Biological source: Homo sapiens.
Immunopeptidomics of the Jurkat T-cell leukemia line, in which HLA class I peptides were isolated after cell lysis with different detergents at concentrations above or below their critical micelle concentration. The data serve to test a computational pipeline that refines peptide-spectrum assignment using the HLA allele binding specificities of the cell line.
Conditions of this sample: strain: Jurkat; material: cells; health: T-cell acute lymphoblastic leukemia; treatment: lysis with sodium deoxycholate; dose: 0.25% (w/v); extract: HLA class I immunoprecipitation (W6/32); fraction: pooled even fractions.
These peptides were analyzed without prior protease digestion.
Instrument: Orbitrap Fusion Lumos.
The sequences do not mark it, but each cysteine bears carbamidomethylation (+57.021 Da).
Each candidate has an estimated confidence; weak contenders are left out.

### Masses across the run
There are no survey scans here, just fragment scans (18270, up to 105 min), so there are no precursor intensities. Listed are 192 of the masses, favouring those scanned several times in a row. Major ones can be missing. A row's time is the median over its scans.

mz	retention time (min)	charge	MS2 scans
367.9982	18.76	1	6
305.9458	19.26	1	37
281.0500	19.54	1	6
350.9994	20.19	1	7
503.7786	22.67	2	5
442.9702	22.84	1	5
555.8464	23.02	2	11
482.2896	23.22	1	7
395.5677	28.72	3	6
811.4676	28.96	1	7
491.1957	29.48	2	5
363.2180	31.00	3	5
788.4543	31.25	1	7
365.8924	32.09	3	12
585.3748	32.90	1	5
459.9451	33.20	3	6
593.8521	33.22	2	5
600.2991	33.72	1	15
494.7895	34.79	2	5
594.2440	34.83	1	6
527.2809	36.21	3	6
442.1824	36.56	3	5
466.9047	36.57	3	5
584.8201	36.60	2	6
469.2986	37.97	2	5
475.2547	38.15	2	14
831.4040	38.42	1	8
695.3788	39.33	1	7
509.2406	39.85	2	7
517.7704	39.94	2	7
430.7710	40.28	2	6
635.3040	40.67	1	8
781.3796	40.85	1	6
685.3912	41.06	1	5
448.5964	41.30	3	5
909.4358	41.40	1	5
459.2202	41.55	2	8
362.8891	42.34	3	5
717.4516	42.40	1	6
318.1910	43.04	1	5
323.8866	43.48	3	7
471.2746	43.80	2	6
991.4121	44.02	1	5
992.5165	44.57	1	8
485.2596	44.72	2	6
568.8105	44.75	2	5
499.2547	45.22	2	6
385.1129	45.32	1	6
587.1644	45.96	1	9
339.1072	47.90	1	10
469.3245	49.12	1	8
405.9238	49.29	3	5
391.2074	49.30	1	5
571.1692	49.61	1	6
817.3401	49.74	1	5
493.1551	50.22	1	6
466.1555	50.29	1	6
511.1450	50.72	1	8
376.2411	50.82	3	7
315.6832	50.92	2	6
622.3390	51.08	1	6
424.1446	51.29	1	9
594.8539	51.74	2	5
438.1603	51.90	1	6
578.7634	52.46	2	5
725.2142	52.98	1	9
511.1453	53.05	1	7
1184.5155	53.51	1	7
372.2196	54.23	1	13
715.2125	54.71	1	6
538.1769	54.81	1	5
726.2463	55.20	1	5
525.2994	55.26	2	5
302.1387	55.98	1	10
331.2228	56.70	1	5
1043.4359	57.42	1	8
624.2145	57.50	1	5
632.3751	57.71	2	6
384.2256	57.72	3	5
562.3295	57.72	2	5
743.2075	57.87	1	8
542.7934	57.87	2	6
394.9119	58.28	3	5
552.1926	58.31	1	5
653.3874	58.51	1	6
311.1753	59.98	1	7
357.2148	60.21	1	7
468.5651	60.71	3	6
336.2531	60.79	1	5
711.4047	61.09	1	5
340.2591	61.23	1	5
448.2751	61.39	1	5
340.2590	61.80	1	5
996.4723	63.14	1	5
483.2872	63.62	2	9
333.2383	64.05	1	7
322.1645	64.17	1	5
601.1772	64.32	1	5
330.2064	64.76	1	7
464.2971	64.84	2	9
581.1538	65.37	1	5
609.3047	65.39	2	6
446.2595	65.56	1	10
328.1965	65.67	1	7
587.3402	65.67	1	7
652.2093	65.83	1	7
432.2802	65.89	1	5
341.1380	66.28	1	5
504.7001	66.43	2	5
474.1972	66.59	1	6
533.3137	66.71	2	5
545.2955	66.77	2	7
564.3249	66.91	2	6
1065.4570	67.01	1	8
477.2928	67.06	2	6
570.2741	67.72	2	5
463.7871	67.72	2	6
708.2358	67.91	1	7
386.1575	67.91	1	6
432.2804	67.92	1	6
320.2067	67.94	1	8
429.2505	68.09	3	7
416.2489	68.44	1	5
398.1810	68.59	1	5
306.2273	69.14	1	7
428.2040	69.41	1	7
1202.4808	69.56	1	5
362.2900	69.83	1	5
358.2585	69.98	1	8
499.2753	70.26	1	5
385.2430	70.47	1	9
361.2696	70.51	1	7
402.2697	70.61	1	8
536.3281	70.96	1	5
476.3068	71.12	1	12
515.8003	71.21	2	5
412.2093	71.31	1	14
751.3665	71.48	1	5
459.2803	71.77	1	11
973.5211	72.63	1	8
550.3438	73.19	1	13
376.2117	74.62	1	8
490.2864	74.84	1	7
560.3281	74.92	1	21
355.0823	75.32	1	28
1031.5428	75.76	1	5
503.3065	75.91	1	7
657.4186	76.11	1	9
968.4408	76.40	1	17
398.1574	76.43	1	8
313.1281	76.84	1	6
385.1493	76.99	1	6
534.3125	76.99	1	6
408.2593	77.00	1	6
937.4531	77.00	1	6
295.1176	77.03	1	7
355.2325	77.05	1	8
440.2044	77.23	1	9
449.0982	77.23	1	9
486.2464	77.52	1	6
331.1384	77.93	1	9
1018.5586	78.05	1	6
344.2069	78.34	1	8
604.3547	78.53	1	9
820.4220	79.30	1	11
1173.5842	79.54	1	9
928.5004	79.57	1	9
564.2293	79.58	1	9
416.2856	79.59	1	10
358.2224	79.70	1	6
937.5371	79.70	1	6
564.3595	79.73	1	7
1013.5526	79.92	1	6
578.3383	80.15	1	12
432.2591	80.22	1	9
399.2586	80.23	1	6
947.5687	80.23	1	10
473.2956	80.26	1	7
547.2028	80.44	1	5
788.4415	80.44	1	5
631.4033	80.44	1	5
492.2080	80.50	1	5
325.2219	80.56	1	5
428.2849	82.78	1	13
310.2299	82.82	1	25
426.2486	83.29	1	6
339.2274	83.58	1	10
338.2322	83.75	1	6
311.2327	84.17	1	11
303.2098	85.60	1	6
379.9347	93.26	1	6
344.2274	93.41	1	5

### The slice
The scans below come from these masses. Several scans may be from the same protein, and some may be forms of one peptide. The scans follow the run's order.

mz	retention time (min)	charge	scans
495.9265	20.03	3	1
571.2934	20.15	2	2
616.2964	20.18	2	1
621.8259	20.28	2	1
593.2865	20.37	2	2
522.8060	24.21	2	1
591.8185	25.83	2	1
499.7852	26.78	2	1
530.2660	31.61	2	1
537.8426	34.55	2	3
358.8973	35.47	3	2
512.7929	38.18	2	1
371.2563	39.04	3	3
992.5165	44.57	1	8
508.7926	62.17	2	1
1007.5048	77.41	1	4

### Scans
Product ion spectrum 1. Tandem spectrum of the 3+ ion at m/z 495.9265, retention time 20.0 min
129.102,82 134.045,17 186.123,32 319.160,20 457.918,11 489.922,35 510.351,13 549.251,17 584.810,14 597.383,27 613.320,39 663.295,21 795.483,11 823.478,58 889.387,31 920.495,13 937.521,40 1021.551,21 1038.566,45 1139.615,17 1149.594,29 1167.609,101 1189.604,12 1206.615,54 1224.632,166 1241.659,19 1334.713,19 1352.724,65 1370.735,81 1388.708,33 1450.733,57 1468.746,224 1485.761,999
Peptide matches: {"PKRKSPENTEGKD": "high"}
Fragment assignments:
* 134.045 = y1
* 319.160 = y3
* 489.922 = precursor-H2O+++
* 510.351 = b4
* 549.251 = y5
* 597.383 = b5
* 663.295 = y6
* 795.483 = a7
* 823.478 = b7
* 889.387 = y8
* 920.495 = b8-NH3
* 937.521 = b8
* 1021.551 = b9-NH3
* 1038.566 = b9
* 1139.615 = a10
* 1149.594 = b10-H2O
* 1167.609 = b10
* 1206.615 = b11-H2O
* 1224.632 = b11
* 1334.713 = b12-H2O
* 1352.724 = b12
* 1388.708 = y12
* 1485.761 = precursor

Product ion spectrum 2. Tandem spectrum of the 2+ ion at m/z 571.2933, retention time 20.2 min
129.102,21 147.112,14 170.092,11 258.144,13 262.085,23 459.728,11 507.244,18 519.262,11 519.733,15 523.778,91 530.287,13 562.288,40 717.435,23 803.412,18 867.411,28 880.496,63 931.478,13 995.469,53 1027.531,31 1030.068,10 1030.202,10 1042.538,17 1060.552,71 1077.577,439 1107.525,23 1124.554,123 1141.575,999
Peptide matches: {"NM(ox)YTRGKQK": "fairly high"}
Fragment assignments:
* 129.102 = y1-H2O
* 147.112 = y1
* 258.144 = y2-NH3
* 262.085 = b2
* 562.288 = precursor-H2O++
* 717.435 = y6
* 803.412 = b7-CH4SO
* 867.411 = b7
* 880.496 = y7
* 995.469 = b8
* 1027.531 = y8
* 1141.575 = precursor

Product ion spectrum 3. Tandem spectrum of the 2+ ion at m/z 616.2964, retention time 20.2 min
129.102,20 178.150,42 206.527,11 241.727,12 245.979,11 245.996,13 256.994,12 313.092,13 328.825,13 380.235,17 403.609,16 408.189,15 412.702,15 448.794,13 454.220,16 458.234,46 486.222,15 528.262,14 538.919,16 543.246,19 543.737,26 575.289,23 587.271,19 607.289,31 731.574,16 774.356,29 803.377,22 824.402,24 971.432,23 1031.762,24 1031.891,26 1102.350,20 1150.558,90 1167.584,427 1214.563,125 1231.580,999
Peptide matches: {"RVSDHASAM(ox)NK": "fairly high"}
Fragment assignments:
* 129.102 = y1-H2O
* 408.189 = y3
* 412.702 = b8++
* 458.234 = b4
* 486.222 = b9++
* 543.246 = b10++
* 607.289 = precursor-H2O++
* 774.356 = y7
* 824.402 = b8
* 971.432 = b9
* 1231.580 = precursor

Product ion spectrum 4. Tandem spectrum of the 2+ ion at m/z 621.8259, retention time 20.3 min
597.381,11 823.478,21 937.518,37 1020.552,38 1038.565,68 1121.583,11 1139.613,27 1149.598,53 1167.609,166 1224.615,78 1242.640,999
Against scan 1, this peptide measures about 243.12 Da lighter. The peaks in common include that scan's b5, b7, b8, b9 and b10.
Peptide matches: {"PKRKSPENTEG": "high"}
Fragment assignments:
* 597.381 = b5
* 823.478 = b7
* 937.518 = b8
* 1020.552 = b9-H2O
* 1038.565 = b9
* 1139.613 = a10
* 1149.598 = b10-H2O
* 1167.609 = b10
* 1242.640 = precursor

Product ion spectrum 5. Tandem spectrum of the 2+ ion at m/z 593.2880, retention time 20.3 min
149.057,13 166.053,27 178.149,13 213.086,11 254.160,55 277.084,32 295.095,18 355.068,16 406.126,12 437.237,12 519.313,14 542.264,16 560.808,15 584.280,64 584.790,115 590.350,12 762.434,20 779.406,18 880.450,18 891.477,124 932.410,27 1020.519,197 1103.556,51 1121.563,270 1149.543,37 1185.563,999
Peptide matches: {"RPHKATAEEM(ox)": "high"}
Fragment assignments:
* 166.053 = y1
* 254.160 = b2
* 277.084 = y2-H2O
* 295.095 = y2
* 406.126 = y3-H2O
* 437.237 = b8-H2O++
* 519.313 = b4
* 584.280 = precursor-H2O++
* 590.350 = b5
* 762.434 = b7
* 891.477 = b8
* 932.410 = y8
* 1020.519 = b9
* 1185.563 = precursor

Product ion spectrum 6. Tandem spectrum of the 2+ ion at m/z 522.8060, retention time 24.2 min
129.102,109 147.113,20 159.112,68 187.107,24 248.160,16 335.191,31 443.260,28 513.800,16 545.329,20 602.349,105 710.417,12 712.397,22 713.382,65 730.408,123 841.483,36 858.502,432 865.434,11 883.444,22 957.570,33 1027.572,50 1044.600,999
Peptide matches: {"SVKQGPISTK": "high"}
Fragment assignments:
* 129.102 = y1-H2O
* 147.113 = y1
* 159.112 = a2
* 187.107 = b2
* 248.160 = y2
* 335.191 = y3
* 443.260 = b4
* 513.800 = precursor-H2O++
* 545.329 = y5
* 602.349 = y6
* 710.417 = b7
* 712.397 = y7-H2O
* 713.382 = y7-NH3
* 730.408 = y7
* 841.483 = y8-NH3
* 858.502 = y8
* 957.570 = y9
* 1044.600 = precursor

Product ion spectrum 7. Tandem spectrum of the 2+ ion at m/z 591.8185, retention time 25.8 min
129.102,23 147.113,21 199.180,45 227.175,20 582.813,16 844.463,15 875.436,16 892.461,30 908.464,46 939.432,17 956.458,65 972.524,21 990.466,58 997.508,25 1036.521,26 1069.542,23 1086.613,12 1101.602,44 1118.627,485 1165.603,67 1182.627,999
Peptide matches: {"IIYRM(ox)TNQK": "fairly high"}
Fragment assignments:
* 129.102 = y1-H2O
* 147.113 = y1
* 199.180 = a2
* 227.175 = b2
* 582.813 = precursor-H2O++
* 844.463 = b7-CH4SO
* 892.461 = y7-CH4SO
* 908.464 = b7
* 939.432 = y7-NH3
* 956.458 = y7
* 972.524 = b8-CH4SO
* 1036.521 = b8
* 1069.542 = y8
* 1182.627 = precursor

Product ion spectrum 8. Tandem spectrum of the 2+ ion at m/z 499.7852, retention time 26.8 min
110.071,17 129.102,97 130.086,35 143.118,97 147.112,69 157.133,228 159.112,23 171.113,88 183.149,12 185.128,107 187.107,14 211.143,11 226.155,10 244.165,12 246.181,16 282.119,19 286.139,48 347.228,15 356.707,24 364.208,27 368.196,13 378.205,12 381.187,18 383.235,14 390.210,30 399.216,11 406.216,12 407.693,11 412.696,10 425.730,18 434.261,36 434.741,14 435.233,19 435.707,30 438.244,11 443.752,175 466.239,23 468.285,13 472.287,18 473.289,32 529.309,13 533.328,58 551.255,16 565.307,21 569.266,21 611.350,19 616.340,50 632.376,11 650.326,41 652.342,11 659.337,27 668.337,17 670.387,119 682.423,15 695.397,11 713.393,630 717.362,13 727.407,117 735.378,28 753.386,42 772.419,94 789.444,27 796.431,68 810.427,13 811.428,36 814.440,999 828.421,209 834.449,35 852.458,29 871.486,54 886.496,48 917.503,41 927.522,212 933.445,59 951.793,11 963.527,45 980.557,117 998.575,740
Peptide matches: {"ALSGHVSTVK": "high"}
Fragment assignments:
* 110.071 = imm. H
* 129.102 = y1-H2O
* 130.086 = y1-NH3
* 147.112 = y1
* 157.133 = a2
* 159.112 = VS-CO internal
* 185.128 = b2
* 187.107 = VS internal
* 244.165 = a3
* 246.181 = y2
* 282.119 = SGH internal
* 347.228 = y3
* 364.208 = y7++
* 368.196 = b8-H2O++
* 381.187 = SGHV internal
* 434.261 = y4
* 438.244 = a5
* 466.239 = b5
* 533.328 = y5
* 565.307 = b6
* 652.342 = b7
* 670.387 = y6
* 727.407 = y7
* 735.378 = b8-H2O
* 753.386 = b8
* 796.431 = y8-H2O
* 814.440 = y8
* 834.449 = b9-H2O
* 852.458 = b9
* 927.522 = y9

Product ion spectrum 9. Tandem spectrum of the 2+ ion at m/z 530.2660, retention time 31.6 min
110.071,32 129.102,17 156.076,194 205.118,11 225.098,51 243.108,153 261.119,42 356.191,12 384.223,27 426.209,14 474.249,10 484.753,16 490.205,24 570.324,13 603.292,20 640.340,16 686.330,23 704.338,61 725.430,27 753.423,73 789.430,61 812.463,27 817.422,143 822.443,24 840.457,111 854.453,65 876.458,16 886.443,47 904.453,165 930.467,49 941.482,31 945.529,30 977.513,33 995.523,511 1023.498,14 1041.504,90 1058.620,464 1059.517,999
Peptide matches: {"RM(ox)ADLTISH": "high"}
Fragment assignments:
* 110.071 = imm. H
* 156.076 = y1
* 225.098 = y2-H2O
* 243.108 = y2
* 356.191 = y3
* 426.209 = b4-CH4SO
* 490.205 = b4
* 570.324 = y5
* 603.292 = b5
* 640.340 = b6-CH4SO
* 686.330 = b6-H2O
* 704.338 = b6
* 753.423 = b7-CH4SO
* 789.430 = a7
* 817.422 = b7
* 840.457 = b8-CH4SO
* 876.458 = a8
* 886.443 = b8-H2O
* 904.453 = b8
* 1059.517 = precursor

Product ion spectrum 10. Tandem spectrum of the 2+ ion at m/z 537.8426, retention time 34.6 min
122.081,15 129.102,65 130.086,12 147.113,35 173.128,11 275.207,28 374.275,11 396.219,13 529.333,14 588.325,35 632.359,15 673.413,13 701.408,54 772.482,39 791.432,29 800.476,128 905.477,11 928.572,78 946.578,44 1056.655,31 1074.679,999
Peptide matches: {"RIGNFIVKK": "high"}
Fragment assignments:
* 129.102 = y1-H2O
* 130.086 = y1-NH3
* 147.113 = y1
* 275.207 = y2
* 374.275 = y3
* 529.333 = precursor-NH3++
* 588.325 = b5
* 673.413 = a6
* 701.408 = b6
* 772.482 = a7
* 800.476 = b7
* 928.572 = b8
* 1074.679 = precursor

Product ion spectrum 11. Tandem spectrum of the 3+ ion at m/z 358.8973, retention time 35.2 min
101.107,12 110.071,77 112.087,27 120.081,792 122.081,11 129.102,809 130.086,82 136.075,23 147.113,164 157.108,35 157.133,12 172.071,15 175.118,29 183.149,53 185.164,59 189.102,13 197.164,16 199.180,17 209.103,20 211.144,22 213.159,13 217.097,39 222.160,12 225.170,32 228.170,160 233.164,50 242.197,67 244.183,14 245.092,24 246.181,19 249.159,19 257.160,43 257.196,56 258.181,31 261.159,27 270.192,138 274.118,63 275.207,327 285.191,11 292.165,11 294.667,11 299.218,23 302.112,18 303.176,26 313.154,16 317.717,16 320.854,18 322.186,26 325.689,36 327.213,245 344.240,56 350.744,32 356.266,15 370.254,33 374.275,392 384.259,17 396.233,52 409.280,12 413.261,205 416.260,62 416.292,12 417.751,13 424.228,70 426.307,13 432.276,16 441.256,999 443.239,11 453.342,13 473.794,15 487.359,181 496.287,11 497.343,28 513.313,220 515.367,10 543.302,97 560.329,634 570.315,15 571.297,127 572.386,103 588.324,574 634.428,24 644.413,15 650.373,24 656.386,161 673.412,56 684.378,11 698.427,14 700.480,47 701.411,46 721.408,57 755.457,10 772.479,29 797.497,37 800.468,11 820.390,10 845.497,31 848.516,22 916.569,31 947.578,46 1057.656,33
Same neutral mass as scan 10, in a different charge state. Shared peaks include that scan's b5, b6, y1, y2 and y3.
Peptide matches: {"RIGNFIVKK": "high"}
Fragment assignments:
* 101.107 = imm. K
* 112.087 = imm. R-NH3
* 120.081 = imm. F
* 129.102 = y1-H2O
* 130.086 = y1-NH3
* 147.113 = y1
* 172.071 = GN internal
* 185.164 = IV-CO internal
* 213.159 = IV internal
* 228.170 = VK internal
* 233.164 = FI-CO internal
* 242.197 = a2
* 244.183 = y4++
* 257.196 = y2-H2O
* 258.181 = y2-NH3
* 261.159 = FI internal
* 270.192 = b2
* 275.207 = y2
* 294.667 = b5++
* 299.218 = a3
* 317.717 = y5++
* 327.213 = b3
* 356.266 = y3-H2O
* 374.275 = y3
* 413.261 = a4
* 424.228 = b4-NH3
* 441.256 = b4
* 487.359 = y4
* 560.329 = a5
* 570.315 = b5-H2O
* 571.297 = b5-NH3
* 588.324 = b5
* 634.428 = y5
* 673.412 = a6
* 684.378 = b6-NH3
* 701.411 = b6

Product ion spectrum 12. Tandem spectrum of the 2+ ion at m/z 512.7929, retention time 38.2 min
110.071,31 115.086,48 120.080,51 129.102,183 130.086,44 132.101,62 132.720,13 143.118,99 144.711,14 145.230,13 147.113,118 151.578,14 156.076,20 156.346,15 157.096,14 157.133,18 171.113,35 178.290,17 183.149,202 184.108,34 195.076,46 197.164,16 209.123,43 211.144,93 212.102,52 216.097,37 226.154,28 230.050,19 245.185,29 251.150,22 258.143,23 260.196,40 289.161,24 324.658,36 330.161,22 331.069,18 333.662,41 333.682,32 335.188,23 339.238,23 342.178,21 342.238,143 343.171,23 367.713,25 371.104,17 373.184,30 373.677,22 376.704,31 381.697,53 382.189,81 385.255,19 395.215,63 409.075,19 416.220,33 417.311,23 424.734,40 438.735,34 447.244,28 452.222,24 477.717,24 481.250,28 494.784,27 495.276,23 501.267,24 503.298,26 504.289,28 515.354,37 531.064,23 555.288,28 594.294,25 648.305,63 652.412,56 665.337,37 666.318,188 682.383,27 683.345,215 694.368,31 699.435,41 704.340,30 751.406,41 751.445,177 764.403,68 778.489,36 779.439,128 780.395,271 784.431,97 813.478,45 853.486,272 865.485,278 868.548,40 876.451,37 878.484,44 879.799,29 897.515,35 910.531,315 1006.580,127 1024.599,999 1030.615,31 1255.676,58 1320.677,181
Peptide matches: {"NPNKTQPIL": "high"}
Fragment assignments:
* 132.101 = y1
* 184.108 = a2
* 195.076 = b2-NH3
* 212.102 = b2
* 245.185 = y2
* 333.662 = b6-NH3++
* 342.178 = b6++
* 342.238 = y3
* 381.697 = b7-H2O++
* 382.189 = b7-NH3++
* 438.735 = b8-NH3++
* 447.244 = b8++
* 555.288 = b5
* 665.337 = b6-H2O
* 666.318 = b6-NH3
* 683.345 = b6
* 699.435 = y6
* 780.395 = b7
* 813.478 = y7
* 876.451 = b8-NH3
* 910.531 = y8

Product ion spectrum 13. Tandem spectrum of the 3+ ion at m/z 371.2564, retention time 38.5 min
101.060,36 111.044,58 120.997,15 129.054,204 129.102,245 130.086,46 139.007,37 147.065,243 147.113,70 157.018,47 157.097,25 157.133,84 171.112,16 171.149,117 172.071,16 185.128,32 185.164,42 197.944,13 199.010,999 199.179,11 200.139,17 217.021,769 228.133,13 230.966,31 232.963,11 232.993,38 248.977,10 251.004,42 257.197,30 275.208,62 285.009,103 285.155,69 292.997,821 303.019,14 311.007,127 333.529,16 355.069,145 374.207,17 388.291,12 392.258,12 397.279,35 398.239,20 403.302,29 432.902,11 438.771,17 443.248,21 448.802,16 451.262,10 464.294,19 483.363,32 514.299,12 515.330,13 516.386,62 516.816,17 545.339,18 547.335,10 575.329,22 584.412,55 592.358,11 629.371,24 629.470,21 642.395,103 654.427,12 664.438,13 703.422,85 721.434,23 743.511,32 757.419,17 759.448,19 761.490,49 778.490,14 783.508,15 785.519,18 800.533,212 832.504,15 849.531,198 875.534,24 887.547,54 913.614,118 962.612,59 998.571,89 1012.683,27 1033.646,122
Peptide matches: {"VVLGNIIKKK": "fairly high"}
Fragment assignments:
* 129.102 = y1-H2O
* 130.086 = y1-NH3
* 147.113 = y1
* 171.149 = a2
* 257.197 = y2-H2O
* 275.208 = y2
* 392.258 = y7-NH3++
* 403.302 = y3
* 448.802 = y8-NH3++
* 516.386 = y4
* 629.470 = y5
* 743.511 = y6
* 783.508 = y7-NH3
* 800.533 = y7
* 913.614 = y8
* 1012.683 = y9

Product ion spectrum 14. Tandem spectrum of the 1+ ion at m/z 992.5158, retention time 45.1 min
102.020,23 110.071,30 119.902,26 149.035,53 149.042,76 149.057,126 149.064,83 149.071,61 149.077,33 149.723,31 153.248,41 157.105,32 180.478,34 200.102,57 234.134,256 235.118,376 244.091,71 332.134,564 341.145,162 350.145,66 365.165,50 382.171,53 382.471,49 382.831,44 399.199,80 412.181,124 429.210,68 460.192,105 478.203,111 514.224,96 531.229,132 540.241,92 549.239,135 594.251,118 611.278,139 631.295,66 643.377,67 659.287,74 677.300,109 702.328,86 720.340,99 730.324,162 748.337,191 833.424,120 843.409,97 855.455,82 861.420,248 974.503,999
Peptide matches: {"HPDQAQAIL": "high"}
Fragment assignments:
* 110.071 = imm. H
* 200.102 = QA internal
* 235.118 = b2
* 244.091 = DQ internal
* 341.145 = PDQ internal
* 350.145 = b3
* 399.199 = QAQA internal
* 412.181 = PDQA internal
* 460.192 = b4-H2O
* 478.203 = b4
* 531.229 = b5-H2O
* 540.241 = PDQAQ internal
* 549.239 = b5
* 611.278 = PDQAQA internal
* 643.377 = y6
* 659.287 = b6-H2O
* 677.300 = b6
* 720.340 = a7
* 730.324 = b7-H2O
* 748.337 = b7
* 833.424 = a8
* 843.409 = b8-H2O
* 855.455 = y8
* 861.420 = b8
* 974.503 = precursor-H2O

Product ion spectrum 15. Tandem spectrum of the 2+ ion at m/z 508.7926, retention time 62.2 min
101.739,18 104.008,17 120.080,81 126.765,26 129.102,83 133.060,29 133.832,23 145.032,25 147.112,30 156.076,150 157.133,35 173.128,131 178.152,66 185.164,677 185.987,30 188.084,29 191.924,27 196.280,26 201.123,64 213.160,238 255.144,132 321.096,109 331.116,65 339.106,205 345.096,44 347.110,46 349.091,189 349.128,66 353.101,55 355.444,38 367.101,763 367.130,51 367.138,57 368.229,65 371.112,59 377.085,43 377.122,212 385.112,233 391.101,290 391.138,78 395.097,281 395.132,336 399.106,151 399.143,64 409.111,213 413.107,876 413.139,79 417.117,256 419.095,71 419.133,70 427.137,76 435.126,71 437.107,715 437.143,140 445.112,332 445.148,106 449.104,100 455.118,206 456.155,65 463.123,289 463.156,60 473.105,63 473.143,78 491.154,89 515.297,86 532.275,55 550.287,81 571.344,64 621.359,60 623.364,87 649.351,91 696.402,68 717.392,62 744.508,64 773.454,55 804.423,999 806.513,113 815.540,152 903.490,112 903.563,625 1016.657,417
Peptide matches: {"IVSTTFLVH": "high"}
Fragment assignments:
* 120.080 = imm. F
* 156.076 = y1
* 185.164 = a2
* 213.160 = b2
* 255.144 = y2
* 368.229 = y3
* 515.297 = y4
* 621.359 = a6
* 649.351 = b6
* 717.392 = y6
* 804.423 = y7
* 903.490 = y8

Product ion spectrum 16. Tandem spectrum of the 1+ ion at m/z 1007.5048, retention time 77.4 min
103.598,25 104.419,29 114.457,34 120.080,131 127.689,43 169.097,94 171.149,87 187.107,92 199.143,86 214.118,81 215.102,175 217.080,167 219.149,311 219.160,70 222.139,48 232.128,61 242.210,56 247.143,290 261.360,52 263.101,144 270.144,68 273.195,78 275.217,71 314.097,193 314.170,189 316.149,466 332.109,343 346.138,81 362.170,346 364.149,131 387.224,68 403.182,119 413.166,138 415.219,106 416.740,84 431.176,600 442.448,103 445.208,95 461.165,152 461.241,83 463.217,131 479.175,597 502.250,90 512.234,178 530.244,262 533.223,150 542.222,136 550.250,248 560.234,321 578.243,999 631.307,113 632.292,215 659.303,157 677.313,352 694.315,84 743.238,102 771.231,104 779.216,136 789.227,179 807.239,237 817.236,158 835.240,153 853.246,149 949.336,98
Peptide matches: {"VFDTDVVNV": "high"}
Fragment assignments:
* 120.080 = imm. F
* 214.118 = y2-H2O
* 219.149 = a2
* 232.128 = y2
* 247.143 = b2
* 314.097 = DTD-H2O internal
* 314.170 = DVV internal
* 316.149 = TDV internal
* 332.109 = DTD internal
* 346.138 = FDT-H2O internal
* 362.170 = b3
* 364.149 = FDT internal
* 415.219 = TDVV internal
* 431.176 = DTDV internal
* 445.208 = b4-H2O
* 463.217 = b4
* 479.175 = FDTD internal
* 550.250 = a5
* 560.234 = b5-H2O
* 578.243 = b5
* 659.303 = b6-H2O
* 677.313 = b6

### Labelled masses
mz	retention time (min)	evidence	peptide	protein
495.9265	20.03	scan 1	PKRKSPENTEGKD	HMGN3
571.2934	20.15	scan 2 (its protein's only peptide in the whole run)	NM(ox)YTRGKQK	ATAD2 (rests on one peptide)
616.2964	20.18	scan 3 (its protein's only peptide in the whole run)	RVSDHASAM(ox)NK	SLC38A9 (rests on one peptide)
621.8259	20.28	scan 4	PKRKSPENTEG	HMGN3
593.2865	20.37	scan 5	RPHKATAEEM(ox)	HDAC2
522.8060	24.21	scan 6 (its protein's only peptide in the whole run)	SVKQGPISTK	FCHO1 (rests on one peptide)
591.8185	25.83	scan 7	IIYRM(ox)TNQK	ATP6AP2
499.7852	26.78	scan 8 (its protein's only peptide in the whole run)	ALSGHVSTVK	INVS (rests on one peptide)
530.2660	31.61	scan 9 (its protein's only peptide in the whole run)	RM(ox)ADLTISH	KDM6B (rests on one peptide)
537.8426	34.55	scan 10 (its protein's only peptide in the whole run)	RIGNFIVKK	SORD (rests on one peptide)
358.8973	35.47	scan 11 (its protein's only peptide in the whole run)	RIGNFIVKK	SORD (rests on one peptide)
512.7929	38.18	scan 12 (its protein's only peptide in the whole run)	NPNKTQPIL	CAB39 (rests on one peptide)
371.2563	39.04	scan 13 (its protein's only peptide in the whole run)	VVLGNIIKKK	KCNAB2 (rests on one peptide)
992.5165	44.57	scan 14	HPDQAQAIL	SPTBN1
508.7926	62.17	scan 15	IVSTTFLVH	ZDHHC4
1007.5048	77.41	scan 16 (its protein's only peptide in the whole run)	VFDTDVVNV	RTKN2 (rests on one peptide)

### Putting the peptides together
- Scans 1 and 4: 2 peptides of High mobility group nucleosome-binding domain-containing protein 3 (HMGN3, Q15651). These scans cover residues 2-14 of its 99 residues.